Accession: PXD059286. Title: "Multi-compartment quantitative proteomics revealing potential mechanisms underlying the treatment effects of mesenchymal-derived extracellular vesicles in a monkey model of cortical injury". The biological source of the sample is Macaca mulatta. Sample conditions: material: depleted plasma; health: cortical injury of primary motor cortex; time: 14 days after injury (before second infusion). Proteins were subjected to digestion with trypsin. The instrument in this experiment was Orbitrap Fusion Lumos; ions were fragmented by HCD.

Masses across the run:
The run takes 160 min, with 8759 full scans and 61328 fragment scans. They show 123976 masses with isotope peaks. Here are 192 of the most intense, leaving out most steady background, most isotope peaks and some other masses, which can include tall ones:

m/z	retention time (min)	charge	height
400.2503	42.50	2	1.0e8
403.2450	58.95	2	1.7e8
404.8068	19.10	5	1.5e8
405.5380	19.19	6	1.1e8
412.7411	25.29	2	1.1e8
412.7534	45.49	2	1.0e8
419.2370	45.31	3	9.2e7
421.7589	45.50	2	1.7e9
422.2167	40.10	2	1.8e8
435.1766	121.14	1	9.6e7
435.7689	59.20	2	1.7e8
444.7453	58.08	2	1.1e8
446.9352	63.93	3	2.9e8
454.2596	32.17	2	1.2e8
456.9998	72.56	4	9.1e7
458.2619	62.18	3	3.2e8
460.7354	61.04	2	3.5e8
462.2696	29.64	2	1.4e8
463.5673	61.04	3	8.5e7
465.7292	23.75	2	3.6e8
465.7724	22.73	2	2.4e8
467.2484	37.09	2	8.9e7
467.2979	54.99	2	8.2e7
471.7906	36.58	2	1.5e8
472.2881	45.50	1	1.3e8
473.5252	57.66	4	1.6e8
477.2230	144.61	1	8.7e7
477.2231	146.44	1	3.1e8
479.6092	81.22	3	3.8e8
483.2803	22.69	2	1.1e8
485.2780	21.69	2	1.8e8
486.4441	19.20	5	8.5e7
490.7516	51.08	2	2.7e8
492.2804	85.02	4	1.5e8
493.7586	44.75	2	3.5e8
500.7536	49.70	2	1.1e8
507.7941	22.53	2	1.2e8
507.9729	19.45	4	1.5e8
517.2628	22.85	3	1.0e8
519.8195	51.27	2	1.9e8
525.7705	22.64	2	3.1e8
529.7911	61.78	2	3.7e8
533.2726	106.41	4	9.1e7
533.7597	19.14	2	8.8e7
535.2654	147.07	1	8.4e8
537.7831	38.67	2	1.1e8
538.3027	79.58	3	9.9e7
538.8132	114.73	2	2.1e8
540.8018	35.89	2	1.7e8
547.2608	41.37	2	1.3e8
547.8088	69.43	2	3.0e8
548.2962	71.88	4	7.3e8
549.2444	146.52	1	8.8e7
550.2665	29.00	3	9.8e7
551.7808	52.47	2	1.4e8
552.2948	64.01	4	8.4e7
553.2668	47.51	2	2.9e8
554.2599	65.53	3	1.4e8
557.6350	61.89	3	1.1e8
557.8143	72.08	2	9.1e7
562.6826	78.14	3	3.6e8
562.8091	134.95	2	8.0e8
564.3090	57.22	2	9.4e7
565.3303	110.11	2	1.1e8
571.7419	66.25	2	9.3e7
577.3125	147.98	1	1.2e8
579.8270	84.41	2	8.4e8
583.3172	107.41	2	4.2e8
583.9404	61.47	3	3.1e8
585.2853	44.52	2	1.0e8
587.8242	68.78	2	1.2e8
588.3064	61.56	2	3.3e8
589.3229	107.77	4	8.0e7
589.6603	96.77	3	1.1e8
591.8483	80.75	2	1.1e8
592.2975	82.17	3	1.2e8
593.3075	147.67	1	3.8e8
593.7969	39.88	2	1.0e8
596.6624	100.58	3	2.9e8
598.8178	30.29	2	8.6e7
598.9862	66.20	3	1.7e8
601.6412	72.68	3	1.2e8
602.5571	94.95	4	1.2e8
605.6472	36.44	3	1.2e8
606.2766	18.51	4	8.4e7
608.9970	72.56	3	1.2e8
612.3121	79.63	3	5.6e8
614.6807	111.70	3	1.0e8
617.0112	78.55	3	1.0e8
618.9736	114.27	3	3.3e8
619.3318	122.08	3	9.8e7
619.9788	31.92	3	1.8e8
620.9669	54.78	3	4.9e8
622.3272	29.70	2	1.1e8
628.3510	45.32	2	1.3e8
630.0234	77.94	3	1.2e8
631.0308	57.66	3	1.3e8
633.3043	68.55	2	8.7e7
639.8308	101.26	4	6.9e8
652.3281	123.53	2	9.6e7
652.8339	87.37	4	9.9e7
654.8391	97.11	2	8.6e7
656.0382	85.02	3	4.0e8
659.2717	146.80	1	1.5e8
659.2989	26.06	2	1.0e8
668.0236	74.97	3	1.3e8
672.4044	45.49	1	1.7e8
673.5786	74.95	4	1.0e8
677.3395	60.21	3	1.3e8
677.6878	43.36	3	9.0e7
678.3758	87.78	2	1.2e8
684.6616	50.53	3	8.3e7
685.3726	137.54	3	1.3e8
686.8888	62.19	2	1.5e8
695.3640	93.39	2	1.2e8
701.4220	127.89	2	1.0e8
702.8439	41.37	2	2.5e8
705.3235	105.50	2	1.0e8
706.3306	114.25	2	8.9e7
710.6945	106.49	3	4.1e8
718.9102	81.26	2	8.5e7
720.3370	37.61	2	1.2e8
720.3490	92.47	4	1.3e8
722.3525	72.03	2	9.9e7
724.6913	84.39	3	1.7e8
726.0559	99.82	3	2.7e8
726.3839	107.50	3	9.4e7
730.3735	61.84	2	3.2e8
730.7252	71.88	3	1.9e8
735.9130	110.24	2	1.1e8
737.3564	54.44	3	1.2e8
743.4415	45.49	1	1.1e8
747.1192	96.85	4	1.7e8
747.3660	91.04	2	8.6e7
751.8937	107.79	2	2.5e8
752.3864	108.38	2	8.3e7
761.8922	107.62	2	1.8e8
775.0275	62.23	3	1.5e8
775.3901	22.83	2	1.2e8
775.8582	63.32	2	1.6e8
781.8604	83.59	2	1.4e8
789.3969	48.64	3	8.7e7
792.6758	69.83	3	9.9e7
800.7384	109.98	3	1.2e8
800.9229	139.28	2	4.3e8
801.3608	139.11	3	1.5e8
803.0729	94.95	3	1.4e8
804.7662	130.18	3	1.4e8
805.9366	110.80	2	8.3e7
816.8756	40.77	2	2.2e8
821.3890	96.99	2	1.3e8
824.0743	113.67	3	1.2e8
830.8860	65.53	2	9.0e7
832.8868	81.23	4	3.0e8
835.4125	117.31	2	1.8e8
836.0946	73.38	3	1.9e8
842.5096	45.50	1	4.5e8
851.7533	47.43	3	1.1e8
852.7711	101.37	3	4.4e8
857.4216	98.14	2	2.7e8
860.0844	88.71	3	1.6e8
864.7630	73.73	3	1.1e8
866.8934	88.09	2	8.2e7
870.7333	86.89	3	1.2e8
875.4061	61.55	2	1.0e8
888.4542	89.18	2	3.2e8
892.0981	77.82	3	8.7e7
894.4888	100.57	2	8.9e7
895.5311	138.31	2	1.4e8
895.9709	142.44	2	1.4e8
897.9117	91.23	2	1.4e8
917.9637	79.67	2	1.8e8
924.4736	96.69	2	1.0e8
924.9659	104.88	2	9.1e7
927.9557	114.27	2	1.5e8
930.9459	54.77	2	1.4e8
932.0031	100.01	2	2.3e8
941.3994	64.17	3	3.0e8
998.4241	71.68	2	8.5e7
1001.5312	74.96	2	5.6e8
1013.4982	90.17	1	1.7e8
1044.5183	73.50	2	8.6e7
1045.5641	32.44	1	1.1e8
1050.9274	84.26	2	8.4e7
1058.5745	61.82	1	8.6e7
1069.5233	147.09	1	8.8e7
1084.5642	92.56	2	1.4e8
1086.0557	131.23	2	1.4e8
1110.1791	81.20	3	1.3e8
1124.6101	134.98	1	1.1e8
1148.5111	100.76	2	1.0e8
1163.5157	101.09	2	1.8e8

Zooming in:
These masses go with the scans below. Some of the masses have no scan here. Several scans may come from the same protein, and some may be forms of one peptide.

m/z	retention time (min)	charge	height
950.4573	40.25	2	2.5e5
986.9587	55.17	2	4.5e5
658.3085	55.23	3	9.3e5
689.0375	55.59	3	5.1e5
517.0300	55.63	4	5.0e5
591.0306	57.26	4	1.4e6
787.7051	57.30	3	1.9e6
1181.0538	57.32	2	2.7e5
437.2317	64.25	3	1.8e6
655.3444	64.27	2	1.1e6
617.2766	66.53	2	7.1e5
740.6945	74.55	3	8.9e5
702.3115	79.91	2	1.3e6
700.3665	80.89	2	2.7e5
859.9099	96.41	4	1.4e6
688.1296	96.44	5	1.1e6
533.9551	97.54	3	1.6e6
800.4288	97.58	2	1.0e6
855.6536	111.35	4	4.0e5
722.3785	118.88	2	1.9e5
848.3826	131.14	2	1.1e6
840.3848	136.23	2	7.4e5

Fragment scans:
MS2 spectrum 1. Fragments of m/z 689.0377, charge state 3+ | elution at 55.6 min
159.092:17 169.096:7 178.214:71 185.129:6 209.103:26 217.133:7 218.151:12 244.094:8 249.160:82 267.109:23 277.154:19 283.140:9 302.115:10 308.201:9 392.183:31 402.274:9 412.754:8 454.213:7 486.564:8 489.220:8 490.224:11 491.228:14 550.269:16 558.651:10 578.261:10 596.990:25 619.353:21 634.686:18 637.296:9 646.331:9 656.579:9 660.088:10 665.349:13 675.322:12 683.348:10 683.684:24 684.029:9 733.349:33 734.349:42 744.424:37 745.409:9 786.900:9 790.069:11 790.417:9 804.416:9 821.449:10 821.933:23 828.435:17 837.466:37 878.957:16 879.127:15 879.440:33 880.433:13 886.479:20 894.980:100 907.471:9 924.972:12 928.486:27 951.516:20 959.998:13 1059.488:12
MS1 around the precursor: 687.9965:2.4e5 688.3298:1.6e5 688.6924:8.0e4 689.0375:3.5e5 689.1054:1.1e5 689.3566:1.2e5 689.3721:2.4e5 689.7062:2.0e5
Suggested sequence: YLDWIHGHIRDKEALAK
Probability correct: 99%
From: Vitamin K-dependent protein C (PROC, A0A1D5QSH6)
Peaks accounted for:
- y(2) +AK, 218.151
- y(4) +AL, 402.274
- y(11)²⁺, 619.353
- y(13)²⁺ +IH, 744.424
- y(14)²⁺ +W, 837.466
- y(15)²⁺ +D, 894.980
- y(15)³⁺, 596.990
- y(16)²⁺ +L, 951.516
- y(16)³⁺, 634.686
- b(2) +YL, 277.154
- b(3) +D, 392.183
- b(4) +W, 578.261
- b(10)²⁺, 646.331
- b(16)²⁺, 959.998
- a(2), 249.160
- a(4), 550.269
- imm(W), 159.092

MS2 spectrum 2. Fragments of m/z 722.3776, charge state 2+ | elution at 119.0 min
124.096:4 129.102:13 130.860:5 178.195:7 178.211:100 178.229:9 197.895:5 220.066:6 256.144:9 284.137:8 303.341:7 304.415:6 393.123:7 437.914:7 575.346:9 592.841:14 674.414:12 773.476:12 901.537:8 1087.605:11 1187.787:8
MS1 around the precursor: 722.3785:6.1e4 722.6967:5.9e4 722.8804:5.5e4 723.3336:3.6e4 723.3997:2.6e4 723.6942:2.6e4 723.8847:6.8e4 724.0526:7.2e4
Suggested sequence: GDSPWQVVLLDSK
Probability correct: 99%
From: Vitamin K-dependent protein C (PROC, A0A1D5QSH6)
Peaks accounted for:
- y(5), 575.346
- y(6) +V, 674.414
- y(7) +V, 773.476
- y(8) +Q, 901.537
- y(9) +W, 1087.605
- y(10)²⁺ +P, 592.841
- y(1)-H2O, 129.102

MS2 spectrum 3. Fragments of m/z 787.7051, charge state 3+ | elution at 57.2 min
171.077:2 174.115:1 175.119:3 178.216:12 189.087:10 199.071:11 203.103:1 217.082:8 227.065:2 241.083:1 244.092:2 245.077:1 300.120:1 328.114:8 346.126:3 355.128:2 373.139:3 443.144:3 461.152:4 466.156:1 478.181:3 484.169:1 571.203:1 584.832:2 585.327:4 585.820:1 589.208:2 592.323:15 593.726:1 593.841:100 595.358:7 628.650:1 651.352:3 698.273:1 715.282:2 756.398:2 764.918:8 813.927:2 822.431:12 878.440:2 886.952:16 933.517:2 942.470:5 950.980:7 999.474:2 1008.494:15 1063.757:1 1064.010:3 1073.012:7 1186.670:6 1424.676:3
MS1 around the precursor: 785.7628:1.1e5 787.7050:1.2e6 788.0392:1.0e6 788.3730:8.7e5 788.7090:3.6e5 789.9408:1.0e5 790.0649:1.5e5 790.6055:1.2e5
Suggested sequence: DTEDQEDQVDPRLIDGKMTR
Probability correct: 99%
From: Vitamin K-dependent protein C (PROC, A0A1D5QSH6)
Peaks accounted for:
- y(1) +R, 175.119
- y(5), 592.323
- y(8) +LID, 933.517
- y(10) +PR, 1186.670
- y(10)²⁺, 593.841
- y(11)²⁺ +D, 651.352
- y(13)²⁺ +QV, 764.918
- y(14)²⁺ +D, 822.431
- y(15)²⁺ +E, 886.952
- y(16)²⁺ +Q, 950.980
- y(17)²⁺ +D, 1008.494
- y(18)²⁺ +E, 1073.012
- b(2) +DT, 217.082
- b(3) +E, 346.126
- b(4) +D, 461.152
- b(5) +Q, 589.208
- y(10)-H2O²⁺, 584.832
- y(10)-NH3²⁺, 585.327
- y(13)-NH3²⁺, 756.398
- y(15)-NH3²⁺, 878.440
- y(16)-NH3²⁺, 942.470
- y(18)-H2O²⁺, 1064.010
- b(2)-H2O, 199.071
- b(3)-H2O, 328.114
- b(4)-H2O, 443.144
- b(5)-H2O, 571.203
- a(2), 189.087
- internal-ED-H2O, 227.065
- internal-DQ, 244.092
- internal-ED, 245.077
- internal-PRLID, 595.358

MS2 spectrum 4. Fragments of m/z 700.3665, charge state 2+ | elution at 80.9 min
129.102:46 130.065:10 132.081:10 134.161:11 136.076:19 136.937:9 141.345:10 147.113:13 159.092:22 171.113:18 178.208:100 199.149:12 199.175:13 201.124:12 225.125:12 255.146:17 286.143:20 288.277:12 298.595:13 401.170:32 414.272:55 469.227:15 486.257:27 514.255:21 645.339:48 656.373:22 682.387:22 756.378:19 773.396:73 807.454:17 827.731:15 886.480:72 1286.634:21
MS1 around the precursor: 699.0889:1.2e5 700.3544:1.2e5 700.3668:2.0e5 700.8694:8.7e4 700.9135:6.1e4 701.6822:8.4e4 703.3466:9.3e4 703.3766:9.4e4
Suggested sequence: LGDDLLQCQPAVK
Probability correct: 99%
From: Vitamin K-dependent protein C (PROC, A0A1D5QSH6)
Peaks accounted for:
- y(1) +K, 147.113
- y(4) +PAV, 414.272
- y(6) +CQ, 645.339
- y(7) +Q, 773.396
- y(8) +L, 886.480
- y(12), 1286.634
- b(2) +LG, 171.113
- b(3) +D, 286.143
- b(4) +D, 401.170
- b(5) +L, 514.255
- y(1)-H2O, 129.102
- y(7)-NH3, 756.378
- a(5), 486.257

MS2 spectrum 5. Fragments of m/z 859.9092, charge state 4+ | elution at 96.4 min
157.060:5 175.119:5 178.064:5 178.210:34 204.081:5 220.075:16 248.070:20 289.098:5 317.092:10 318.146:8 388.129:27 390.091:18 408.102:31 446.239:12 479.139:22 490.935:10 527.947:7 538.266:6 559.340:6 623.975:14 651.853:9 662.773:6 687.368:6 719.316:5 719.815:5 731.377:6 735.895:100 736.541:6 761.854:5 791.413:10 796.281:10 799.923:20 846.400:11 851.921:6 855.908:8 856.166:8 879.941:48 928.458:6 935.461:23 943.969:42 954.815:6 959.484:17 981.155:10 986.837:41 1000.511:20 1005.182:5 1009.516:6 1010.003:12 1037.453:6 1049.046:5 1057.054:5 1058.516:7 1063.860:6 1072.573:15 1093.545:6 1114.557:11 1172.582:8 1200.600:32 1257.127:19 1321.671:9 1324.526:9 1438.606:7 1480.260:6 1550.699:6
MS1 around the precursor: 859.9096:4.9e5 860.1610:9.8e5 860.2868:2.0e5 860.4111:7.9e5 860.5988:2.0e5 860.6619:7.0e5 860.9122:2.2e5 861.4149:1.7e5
Suggested sequence: C(cam)SC(cam)APGYKLGDDLLQC(cam)QPAVKFPC(cam)GRPWR
Probability correct: 99%
From: Vitamin K-dependent protein C (PROC, A0A1D5QSH6)
Peaks accounted for:
- y(1) +R, 175.119
- y(7), 928.458
- y(8)²⁺ +F, 538.266
- y(10)²⁺ +VK, 651.853
- y(11)²⁺ +A, 687.368
- y(12)²⁺ +P, 735.895
- y(12)³⁺, 490.935
- y(13)²⁺ +Q, 799.923
- y(14)²⁺ +C(cam), 879.941
- y(15)²⁺ +Q, 943.969
- y(16)²⁺ +L, 1000.511
- y(17)²⁺ +L, 1057.054
- y(18)²⁺ +D, 1114.557
- y(20)²⁺ +GD, 1200.600
- y(21)²⁺ +L, 1257.127
- y(25)³⁺, 986.837
- y(27)³⁺ +C(cam)A, 1063.860
- b(2) +C(cam)S, 248.070
- b(3) +C(cam), 408.102
- b(4) +A, 479.139
- b(7) +PGY, 796.281
- b(9) +KL, 1037.453
- b(12) +GDD, 1324.526
- b(12)²⁺, 662.773
- b(13)²⁺ +L, 719.316
- b(14) +L, 1550.699
- y(13)-NH3²⁺, 791.413
- b(3)-H2O, 390.091
- a(2), 220.075
- internal-QC(cam), 289.098
- internal-PGY, 318.146
- internal-PGYK, 446.239
- b(13)²⁺+i, 719.815

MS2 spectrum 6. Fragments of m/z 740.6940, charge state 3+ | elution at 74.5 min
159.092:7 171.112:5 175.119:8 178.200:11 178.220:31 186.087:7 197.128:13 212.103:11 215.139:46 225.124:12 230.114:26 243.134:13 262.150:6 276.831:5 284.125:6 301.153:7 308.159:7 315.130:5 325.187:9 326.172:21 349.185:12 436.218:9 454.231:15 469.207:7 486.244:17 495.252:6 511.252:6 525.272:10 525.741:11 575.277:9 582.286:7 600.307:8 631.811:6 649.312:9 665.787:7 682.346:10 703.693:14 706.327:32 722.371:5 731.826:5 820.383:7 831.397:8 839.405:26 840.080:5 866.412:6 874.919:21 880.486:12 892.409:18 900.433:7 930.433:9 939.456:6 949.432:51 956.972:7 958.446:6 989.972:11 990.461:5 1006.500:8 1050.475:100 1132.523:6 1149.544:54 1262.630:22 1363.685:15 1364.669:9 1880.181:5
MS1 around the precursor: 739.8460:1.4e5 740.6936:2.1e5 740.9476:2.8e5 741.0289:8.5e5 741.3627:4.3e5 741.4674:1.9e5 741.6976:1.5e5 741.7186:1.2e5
Suggested sequence: ELTQAGQETLVTGWGYHSSR
Probability correct: 99%
From: Vitamin K-dependent protein C (PROC, A0A1D5QSH6)
Peaks accounted for:
- y(1) +R, 175.119
- y(2) +S, 262.150
- y(3) +S, 349.185
- y(4) +H, 486.244
- y(5) +Y, 649.312
- y(6) +G, 706.327
- y(7) +W, 892.409
- y(8) +G, 949.432
- y(9) +T, 1050.475
- y(9)²⁺, 525.741
- y(10) +V, 1149.544
- y(10)²⁺, 575.277
- y(11) +L, 1262.630
- y(11)²⁺, 631.811
- y(12) +T, 1363.685
- y(12)²⁺, 682.346
- y(15)²⁺ +GQE, 839.405
- y(16)²⁺ +A, 874.919
- b(2) +EL, 243.134
- b(6), 600.307
- b(9) +QET, 958.446
- y(4)-NH3, 469.207
- y(10)-NH3, 1132.523
- y(16)-NH3²⁺, 866.412
- y(17)-NH3²⁺, 930.433
- b(2)-H2O, 225.124
- b(3)-H2O, 326.172
- b(4)-H2O, 454.231
- b(5)-H2O, 525.272
- b(6)-H2O, 582.286
- a(2), 215.139
- internal-GQ, 186.087
- internal-TQ-H2O, 212.103
- internal-TQ, 230.114
- internal-TQA, 301.153
- internal-GQE, 315.130
- imm(W), 159.092

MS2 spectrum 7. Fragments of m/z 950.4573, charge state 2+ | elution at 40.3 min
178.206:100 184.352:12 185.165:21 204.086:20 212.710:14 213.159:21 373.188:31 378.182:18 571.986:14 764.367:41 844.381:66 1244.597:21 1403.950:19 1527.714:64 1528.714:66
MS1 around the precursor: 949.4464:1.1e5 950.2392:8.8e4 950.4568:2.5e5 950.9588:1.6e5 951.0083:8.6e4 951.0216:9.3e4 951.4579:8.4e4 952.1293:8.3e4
Suggested sequence: LVC(cam)PADNPRAEGLEC(cam)AK
Probability correct: 90%
From: von Willebrand factor (VWF, A0A1D5R0L5)
Peaks accounted for:
- y(3) +C(cam)AK, 378.182
- y(11), 1244.597
- y(14) +PAD, 1527.714
- y(14)²⁺, 764.367
- y(15)²⁺ +C(cam), 844.381
- b(2) +LV, 213.159
- b(3) +C(cam), 373.188
- a(2), 185.165
- y(14)+i, 1528.714

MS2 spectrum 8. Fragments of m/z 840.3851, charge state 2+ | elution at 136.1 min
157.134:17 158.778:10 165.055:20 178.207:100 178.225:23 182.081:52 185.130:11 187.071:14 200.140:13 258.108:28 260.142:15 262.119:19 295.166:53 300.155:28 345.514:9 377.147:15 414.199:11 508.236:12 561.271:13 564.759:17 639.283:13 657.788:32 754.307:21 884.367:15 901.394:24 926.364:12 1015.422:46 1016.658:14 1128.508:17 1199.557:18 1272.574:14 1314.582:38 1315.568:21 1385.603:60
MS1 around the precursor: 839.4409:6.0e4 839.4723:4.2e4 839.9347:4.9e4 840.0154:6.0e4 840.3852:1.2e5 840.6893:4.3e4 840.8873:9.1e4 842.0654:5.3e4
Suggested sequence: MKESYDFNLADALY
Probability correct: 99%
From: Cystatin kininogen-type domain-containing protein (KNG1, G7MK69)
Peaks accounted for:
- y(1) +Y, 182.081
- y(2) +L, 295.166
- b(2) +MK, 260.142
- b(5) +ESY, 639.283
- b(6) +D, 754.307
- b(8) +FN, 1015.422
- b(9) +L, 1128.508
- b(9)²⁺, 564.759
- b(10) +A, 1199.557
- b(11) +D, 1314.582
- b(11)²⁺, 657.788
- b(12) +A, 1385.603
- b(7)-NH3, 884.367
- internal-LA-CO, 157.134
- internal-LA, 185.130
- internal-AD, 187.071
- internal-ADA, 258.108
- internal-FN, 262.119
- internal-LAD, 300.155
- internal-DFN, 377.147
- internal-NLAD, 414.199

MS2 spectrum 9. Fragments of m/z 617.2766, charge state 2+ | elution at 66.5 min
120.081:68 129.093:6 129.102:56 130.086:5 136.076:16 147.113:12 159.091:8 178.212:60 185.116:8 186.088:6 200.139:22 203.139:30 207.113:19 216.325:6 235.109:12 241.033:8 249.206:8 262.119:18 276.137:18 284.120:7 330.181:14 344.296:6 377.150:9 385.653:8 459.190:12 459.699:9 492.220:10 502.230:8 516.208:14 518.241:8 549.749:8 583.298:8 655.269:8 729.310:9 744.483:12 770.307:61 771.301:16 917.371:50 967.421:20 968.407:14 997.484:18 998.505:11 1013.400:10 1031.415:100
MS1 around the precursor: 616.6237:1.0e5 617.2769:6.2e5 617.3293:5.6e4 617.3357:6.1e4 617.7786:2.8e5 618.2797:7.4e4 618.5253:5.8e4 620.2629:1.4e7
Suggested sequence: M(ox)KESYDFNLA
Probability correct: 99%
From: Cystatin kininogen-type domain-containing protein (KNG1, G7MK69)
Peaks accounted for:
- y(2) +LA, 203.139
- b(2) +M(ox)K, 276.137
- b(4) +ES, 492.220
- b(5) +Y, 655.269
- b(6) +D, 770.307
- b(6)²⁺, 385.653
- b(7) +F, 917.371
- b(7)²⁺, 459.190
- b(8) +N, 1031.415
- b(8)²⁺, 516.208
- b(8)-CH4SO, 967.421
- b(8)-H2O, 1013.400
- internal-FN, 262.119
- imm(F), 120.081
- imm(Y), 136.076

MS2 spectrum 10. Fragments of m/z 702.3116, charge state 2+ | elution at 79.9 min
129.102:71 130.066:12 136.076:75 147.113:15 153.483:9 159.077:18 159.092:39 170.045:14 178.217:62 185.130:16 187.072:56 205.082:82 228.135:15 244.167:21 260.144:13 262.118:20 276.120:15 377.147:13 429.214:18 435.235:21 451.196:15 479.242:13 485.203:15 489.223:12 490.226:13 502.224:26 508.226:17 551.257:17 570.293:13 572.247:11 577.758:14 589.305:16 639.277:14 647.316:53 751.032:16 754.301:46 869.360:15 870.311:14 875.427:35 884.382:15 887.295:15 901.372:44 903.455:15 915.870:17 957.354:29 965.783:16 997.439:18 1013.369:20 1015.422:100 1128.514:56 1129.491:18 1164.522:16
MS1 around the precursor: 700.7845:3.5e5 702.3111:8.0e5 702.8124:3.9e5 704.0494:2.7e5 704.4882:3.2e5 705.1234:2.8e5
Compared with scan 8, this peptide measures about 276.15 Da lighter. Shared peaks include that scan's b(2), b(5), b(6), b(8) and b(9).
Suggested sequence: MKESYDFNLADA
Probability correct: 95%
From: Cystatin kininogen-type domain-containing protein (KNG1, G7MK69)
Peaks accounted for:
- y(2) +DA, 205.082
- y(3) +A, 276.120
- b(2) +MK, 260.144
- b(5) +ESY, 639.277
- b(6) +D, 754.301
- b(7) +F, 901.372
- b(7)²⁺, 451.196
- b(8) +N, 1015.422
- b(9) +L, 1128.514
- y(2)-H2O, 187.072
- y(9)-H2O, 997.439
- internal-DFN, 377.147
- imm(Y), 136.076

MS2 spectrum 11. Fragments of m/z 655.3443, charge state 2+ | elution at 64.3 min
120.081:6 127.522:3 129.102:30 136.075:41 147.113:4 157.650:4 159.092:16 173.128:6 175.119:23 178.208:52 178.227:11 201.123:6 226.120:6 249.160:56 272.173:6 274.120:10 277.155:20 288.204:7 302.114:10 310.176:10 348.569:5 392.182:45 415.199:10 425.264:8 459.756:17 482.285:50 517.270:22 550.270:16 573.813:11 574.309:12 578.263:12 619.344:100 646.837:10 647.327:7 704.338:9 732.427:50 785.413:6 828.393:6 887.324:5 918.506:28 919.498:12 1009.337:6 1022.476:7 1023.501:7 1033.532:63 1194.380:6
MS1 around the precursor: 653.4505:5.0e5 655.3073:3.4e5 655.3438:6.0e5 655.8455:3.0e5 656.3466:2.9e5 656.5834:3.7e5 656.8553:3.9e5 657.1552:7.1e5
Relative to scan 1, the neutral mass is about 755.42 Da lighter. Recurring here: scan 1's b(2), b(3) and b(4). Shifted by that mass, divided by the ion's charge: scan 1's y(14)²⁺ to 459.756 (y(7)²⁺ here), y(15)²⁺ to 517.270 (y(8)²⁺ here), y(16)²⁺ to 573.813 (y(9)²⁺ here).
Suggested sequence: YLDWIHGHIR
Probability correct: 99%
From: Vitamin K-dependent protein C (PROC, A0A1D5QSH6)
Peaks accounted for:
- y(1) +R, 175.119
- y(2) +I, 288.204
- y(3) +H, 425.264
- y(4) +G, 482.285
- y(5) +H, 619.344
- y(5)²⁺, 310.176
- y(6) +I, 732.427
- y(7) +W, 918.506
- y(7)²⁺, 459.756
- y(8) +D, 1033.532
- y(8)²⁺, 517.270
- y(9)²⁺ +L, 573.813
- b(2) +YL, 277.155
- b(3) +D, 392.182
- b(4) +W, 578.263
- b(8), 1022.476
- a(2), 249.160
- a(4), 550.270
- p-NH3²⁺, 646.837
- internal-DW-CO, 274.120
- internal-DW, 302.114
- internal-LDW, 415.199
- imm(Y), 136.075
- imm(W), 159.092
- y(9)²⁺+i, 574.309

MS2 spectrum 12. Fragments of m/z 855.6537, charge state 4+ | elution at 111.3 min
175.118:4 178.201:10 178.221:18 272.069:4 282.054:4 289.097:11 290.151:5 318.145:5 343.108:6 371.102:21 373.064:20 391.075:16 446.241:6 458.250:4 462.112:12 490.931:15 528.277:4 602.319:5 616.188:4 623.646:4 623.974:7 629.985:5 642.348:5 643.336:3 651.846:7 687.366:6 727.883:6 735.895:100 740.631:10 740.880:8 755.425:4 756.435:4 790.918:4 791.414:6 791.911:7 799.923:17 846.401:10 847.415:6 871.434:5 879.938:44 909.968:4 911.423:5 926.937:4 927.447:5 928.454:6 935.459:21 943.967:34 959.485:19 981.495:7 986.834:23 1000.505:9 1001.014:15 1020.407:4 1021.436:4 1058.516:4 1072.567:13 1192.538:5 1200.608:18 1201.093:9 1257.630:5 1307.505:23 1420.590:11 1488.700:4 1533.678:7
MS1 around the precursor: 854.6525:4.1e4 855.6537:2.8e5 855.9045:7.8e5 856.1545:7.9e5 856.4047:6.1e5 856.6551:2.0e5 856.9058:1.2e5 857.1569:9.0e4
Against scan 5, this peptide measures about 17.02 Da lighter. Shared peaks include scan 5's y(11)²⁺, y(12)²⁺, y(12)³⁺, y(13)²⁺, y(14)²⁺, y(15)²⁺, y(16)²⁺ and y(25)³⁺. Moved by the same mass: that scan's b(3) to 391.075, b(4) to 462.112, b(12) to 1307.505, b(14) to 1533.678.
Suggested sequence: C(pyrocam)SC(cam)APGYKLGDDLLQC(cam)QPAVKFPC(cam)GRPWR
Probability correct: 75%
From: Vitamin K-dependent protein C (PROC, A0A1D5QSH6), if the peptide is right
Peaks accounted for:
- y(1) +R, 175.118
- y(3) +PW, 458.250
- y(7), 928.454
- y(9)²⁺ +KF, 602.319
- y(10)²⁺ +V, 651.846
- y(11)²⁺ +A, 687.366
- y(12)²⁺ +P, 735.895
- y(12)³⁺, 490.931
- y(13)²⁺ +Q, 799.923
- y(14)²⁺ +C(cam), 879.938
- y(15)²⁺ +Q, 943.967
- y(16)²⁺ +L, 1000.505
- y(25)³⁺, 986.834
- b(3) +C(pyrocam)SC(cam), 391.075
- b(4) +A, 462.112
- b(6) +PG, 616.188
- b(12), 1307.505
- b(13) +L, 1420.590
- b(14) +L, 1533.678
- y(7)-NH3, 911.423
- y(10)-NH3²⁺, 643.336
- y(13)-NH3²⁺, 791.414
- y(14)-NH3²⁺, 871.434
- b(3)-H2O, 373.064
- internal-QC(cam), 289.097
- internal-PGY, 318.145
- internal-PGYK, 446.241
- y(13)-NH3²⁺+i, 791.911
- y(16)²⁺+i, 1001.014

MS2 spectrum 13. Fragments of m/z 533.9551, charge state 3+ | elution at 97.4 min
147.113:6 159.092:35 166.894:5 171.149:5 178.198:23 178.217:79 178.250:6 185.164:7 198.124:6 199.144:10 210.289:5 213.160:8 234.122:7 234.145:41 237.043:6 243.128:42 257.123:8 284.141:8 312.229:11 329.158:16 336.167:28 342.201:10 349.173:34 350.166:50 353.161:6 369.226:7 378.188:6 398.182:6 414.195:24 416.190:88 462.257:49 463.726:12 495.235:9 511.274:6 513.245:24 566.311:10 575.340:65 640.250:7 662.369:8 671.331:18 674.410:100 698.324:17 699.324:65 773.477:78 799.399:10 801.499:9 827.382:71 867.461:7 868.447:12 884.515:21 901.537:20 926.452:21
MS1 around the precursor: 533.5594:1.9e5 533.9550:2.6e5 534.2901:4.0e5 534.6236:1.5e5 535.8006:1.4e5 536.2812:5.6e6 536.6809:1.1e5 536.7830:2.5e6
Relative to scan 2, this peptide measures about 156.10 Da heavier. Shared peaks include scan 2's y(5), y(6), y(7) and y(8).
Suggested sequence: RGDSPWQVVLLDSK
Probability correct: 99%
From: Vitamin K-dependent protein C (PROC, A0A1D5QSH6)
Peaks accounted for:
- y(1) +K, 147.113
- y(2) +S, 234.145
- y(3) +D, 349.173
- y(4) +L, 462.257
- y(5) +L, 575.340
- y(6) +V, 674.410
- y(7) +V, 773.477
- y(8) +Q, 901.537
- b(3) +RGD, 329.158
- b(4) +S, 416.190
- b(5) +P, 513.245
- b(5)²⁺, 257.123
- b(6) +W, 699.324
- b(6)²⁺, 350.166
- b(7) +Q, 827.382
- b(7)²⁺, 414.195
- b(8) +V, 926.452
- b(8)²⁺, 463.726
- y(8)-NH3, 884.515
- b(4)-H2O, 398.182
- b(5)-H2O, 495.235
- a(6), 671.331
- internal-VV-CO, 171.149
- internal-VL-CO, 185.164
- internal-VV, 199.144
- internal-VL, 213.160
- internal-PW, 284.141
- internal-VVL, 312.229
- internal-LLD, 342.201
- imm(W), 159.092

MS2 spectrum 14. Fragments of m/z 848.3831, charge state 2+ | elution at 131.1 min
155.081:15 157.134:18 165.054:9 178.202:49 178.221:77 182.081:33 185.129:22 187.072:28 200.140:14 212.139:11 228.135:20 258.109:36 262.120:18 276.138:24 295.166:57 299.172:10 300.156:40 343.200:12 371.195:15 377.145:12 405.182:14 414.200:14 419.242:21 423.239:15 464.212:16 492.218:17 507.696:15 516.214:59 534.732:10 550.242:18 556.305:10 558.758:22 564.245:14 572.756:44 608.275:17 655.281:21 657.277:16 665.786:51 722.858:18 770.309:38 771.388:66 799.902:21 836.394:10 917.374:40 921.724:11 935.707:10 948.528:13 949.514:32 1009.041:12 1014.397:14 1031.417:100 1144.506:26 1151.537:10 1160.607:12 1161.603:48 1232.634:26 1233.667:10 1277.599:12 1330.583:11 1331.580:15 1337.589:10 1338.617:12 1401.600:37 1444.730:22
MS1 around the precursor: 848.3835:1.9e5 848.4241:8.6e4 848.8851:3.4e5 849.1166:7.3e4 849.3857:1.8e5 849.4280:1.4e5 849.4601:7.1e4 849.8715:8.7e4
Relative to scan 8, the neutral mass is about 16.00 Da heavier. Shared peaks include scan 8's y(1) and y(2). Moved by the same mass: scan 8's b(2) to 276.138, b(5) to 655.281, b(6) to 770.309, b(8) to 1031.417, b(9) to 1144.506.
Suggested sequence: M(ox)KESYDFNLADALY
Probability correct: 99%
From: Cystatin kininogen-type domain-containing protein (KNG1, G7MK69)
Peaks accounted for:
- y(1) +Y, 182.081
- y(2) +L, 295.166
- b(2) +M(ox)K, 276.138
- b(3) +E, 405.182
- b(4) +S, 492.218
- b(5) +Y, 655.281
- b(6) +D, 770.309
- b(7) +F, 917.374
- b(8) +N, 1031.417
- b(8)²⁺, 516.214
- b(9) +L, 1144.506
- b(9)²⁺, 572.756
- b(10)²⁺ +A, 608.275
- b(11) +D, 1330.583
- b(11)²⁺, 665.786
- b(12) +A, 1401.600
- b(2)-CH4SO, 212.139
- b(8)-NH3, 1014.397
- b(8)-NH3²⁺, 507.696
- b(9)-NH3²⁺, 564.245
- b(10)-CH4SO, 1151.537
- b(11)-NH3²⁺, 657.277
- internal-LA-CO, 157.134
- internal-LA, 185.129
- internal-AD, 187.072
- internal-NL-CO, 200.140
- internal-NL, 228.135
- internal-ADA, 258.109
- internal-FN, 262.120
- internal-NLA, 299.172
- internal-LAD, 300.156
- internal-LADA, 371.195
- internal-DFN, 377.145
- internal-NLAD, 414.200
- b(11)+i, 1331.580

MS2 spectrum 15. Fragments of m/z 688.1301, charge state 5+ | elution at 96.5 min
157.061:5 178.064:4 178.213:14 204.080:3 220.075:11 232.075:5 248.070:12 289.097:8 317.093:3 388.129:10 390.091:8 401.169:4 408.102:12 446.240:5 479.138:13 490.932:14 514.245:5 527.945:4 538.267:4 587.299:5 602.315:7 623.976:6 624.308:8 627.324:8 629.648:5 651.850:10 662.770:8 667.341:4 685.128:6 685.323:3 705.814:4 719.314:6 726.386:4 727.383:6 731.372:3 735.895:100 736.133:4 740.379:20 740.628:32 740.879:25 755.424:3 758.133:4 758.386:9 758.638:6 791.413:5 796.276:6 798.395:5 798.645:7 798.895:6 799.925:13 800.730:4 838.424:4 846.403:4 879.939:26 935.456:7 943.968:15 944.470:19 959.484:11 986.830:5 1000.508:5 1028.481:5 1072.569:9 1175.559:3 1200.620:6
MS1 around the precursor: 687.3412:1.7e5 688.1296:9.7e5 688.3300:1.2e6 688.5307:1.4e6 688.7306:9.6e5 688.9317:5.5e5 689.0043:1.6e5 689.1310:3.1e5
Same neutral mass as scan 5, in a different charge state and at about the same time. Shared peaks include scan 5's y(10)²⁺, y(12)²⁺, y(12)³⁺, y(13)²⁺, y(14)²⁺, y(15)²⁺, y(16)²⁺ and y(25)³⁺.
Suggested sequence: C(cam)SC(cam)APGYKLGDDLLQC(cam)QPAVKFPC(cam)GRPWR
Probability correct: 99%
From: Vitamin K-dependent protein C (PROC, A0A1D5QSH6)
Peaks accounted for:
- y(8)²⁺, 538.267
- y(9)²⁺ +K, 602.315
- y(10)²⁺ +V, 651.850
- y(12)²⁺ +PA, 735.895
- y(12)³⁺, 490.932
- y(13)²⁺ +Q, 799.925
- y(14)²⁺ +C(cam), 879.939
- y(15)²⁺ +Q, 943.968
- y(15)³⁺, 629.648
- y(16)²⁺ +L, 1000.508
- y(16)³⁺, 667.341
- y(20)³⁺, 800.730
- y(21)³⁺ +L, 838.424
- y(25)³⁺, 986.830
- b(2) +C(cam)S, 248.070
- b(3) +C(cam), 408.102
- b(4) +A, 479.138
- b(7) +PGY, 796.276
- b(12)²⁺, 662.770
- b(13)²⁺ +L, 719.314
- y(12)-NH3²⁺, 727.383
- y(13)-NH3²⁺, 791.413
- y(15)-NH3²⁺, 935.456
- b(3)-H2O, 390.091
- a(2), 220.075
- internal-C(cam)A-CO, 204.080
- internal-C(cam)A, 232.075
- internal-QC(cam), 289.097
- internal-LGDD, 401.169
- internal-PGYK, 446.240
- y(15)²⁺+i, 944.470

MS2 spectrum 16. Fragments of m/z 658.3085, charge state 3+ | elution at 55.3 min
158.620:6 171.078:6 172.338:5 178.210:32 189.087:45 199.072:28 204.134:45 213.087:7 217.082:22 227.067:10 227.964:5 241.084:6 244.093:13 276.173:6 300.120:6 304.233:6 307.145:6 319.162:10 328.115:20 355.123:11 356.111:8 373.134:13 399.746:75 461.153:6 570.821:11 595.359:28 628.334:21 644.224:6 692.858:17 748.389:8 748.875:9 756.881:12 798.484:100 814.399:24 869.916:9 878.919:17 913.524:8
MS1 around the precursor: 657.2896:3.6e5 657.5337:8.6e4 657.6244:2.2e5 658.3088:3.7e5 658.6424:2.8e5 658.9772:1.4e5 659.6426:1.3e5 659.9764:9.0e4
Against scan 3, the neutral mass is about 388.19 Da lighter. The peaks in common include that scan's b(2) and b(4). Moved by the same mass, divided by the ion's charge: that scan's y(5) to 204.134 (y(2) here), y(10) to 798.484 (y(7) here), y(10)²⁺ to 399.746 (y(7)²⁺ here), y(13)²⁺ to 570.821 (y(10)²⁺ here), y(14)²⁺ to 628.334 (y(11)²⁺ here).
Suggested sequence: DTEDQEDQVDPRLIDGK
Probability correct: 99%
From: Vitamin K-dependent protein C (PROC, A0A1D5QSH6)
Peaks accounted for:
- y(2) +GK, 204.134
- y(3) +D, 319.162
- y(7), 798.484
- y(7)²⁺, 399.746
- y(8) +D, 913.524
- y(10)²⁺ +QV, 570.821
- y(11)²⁺ +D, 628.334
- y(12)²⁺ +E, 692.858
- y(13)²⁺ +Q, 756.881
- y(14)²⁺ +D, 814.399
- y(15)²⁺ +E, 878.919
- b(2) +DT, 217.082
- b(4) +ED, 461.153
- y(15)-H2O²⁺, 869.916
- b(2)-H2O, 199.072
- b(3)-H2O, 328.115
- a(2), 189.087
- internal-DP, 213.087
- internal-DQ, 244.093
- internal-EDQ-H2O, 355.123
- internal-EDQ, 373.134
- internal-PRLID, 595.359

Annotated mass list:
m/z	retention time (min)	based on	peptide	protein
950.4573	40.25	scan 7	LVC(cam)PADNPRAEGLEC(cam)AK	VWF
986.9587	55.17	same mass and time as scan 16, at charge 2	DTEDQEDQVDPRLIDGK	PROC
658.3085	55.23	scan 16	DTEDQEDQVDPRLIDGK	PROC
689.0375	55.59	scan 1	YLDWIHGHIRDKEALAK	PROC
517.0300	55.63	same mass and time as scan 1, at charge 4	YLDWIHGHIRDKEALAK	PROC
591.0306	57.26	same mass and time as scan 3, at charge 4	DTEDQEDQVDPRLIDGKMTR	PROC
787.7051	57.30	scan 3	DTEDQEDQVDPRLIDGKMTR	PROC
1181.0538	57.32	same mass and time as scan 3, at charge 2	DTEDQEDQVDPRLIDGKMTR	PROC
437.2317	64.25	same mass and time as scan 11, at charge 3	YLDWIHGHIR	PROC
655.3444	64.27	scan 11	YLDWIHGHIR	PROC
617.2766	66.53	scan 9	M(ox)KESYDFNLA	KNG1
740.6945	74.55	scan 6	ELTQAGQETLVTGWGYHSSR	PROC
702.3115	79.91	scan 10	MKESYDFNLADA	KNG1
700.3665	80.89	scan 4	LGDDLLQCQPAVK	PROC
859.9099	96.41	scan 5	C(cam)SC(cam)APGYKLGDDLLQC(cam)QPAVKFPC(cam)GRPWR	PROC
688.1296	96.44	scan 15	C(cam)SC(cam)APGYKLGDDLLQC(cam)QPAVKFPC(cam)GRPWR	PROC
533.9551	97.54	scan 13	RGDSPWQVVLLDSK	PROC
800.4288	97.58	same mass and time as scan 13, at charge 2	RGDSPWQVVLLDSK	PROC
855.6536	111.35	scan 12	C(pyrocam)SC(cam)APGYKLGDDLLQC(cam)QPAVKFPC(cam)GRPWR (uncertain)	PROC, if the peptide is right
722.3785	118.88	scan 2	GDSPWQVVLLDSK	PROC
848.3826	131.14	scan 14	M(ox)KESYDFNLADALY	KNG1
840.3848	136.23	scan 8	MKESYDFNLADALY	KNG1

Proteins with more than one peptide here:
- Scans 1, 2, 3, 4, 5, 6, 11, 13, 15 and 16: 9 peptides of Vitamin K-dependent protein C (PROC, A0A1D5QSH6). These scans cover residues 181-209, 222-255, 351-370 and 463-479 of its 483 residues. Scan 12 may belong here too.
- Scans 8, 9, 10 and 14: 3 peptides of Cystatin kininogen-type domain-containing protein (KNG1, G7MK69). These scans cover residues 631-644 of its 644 residues.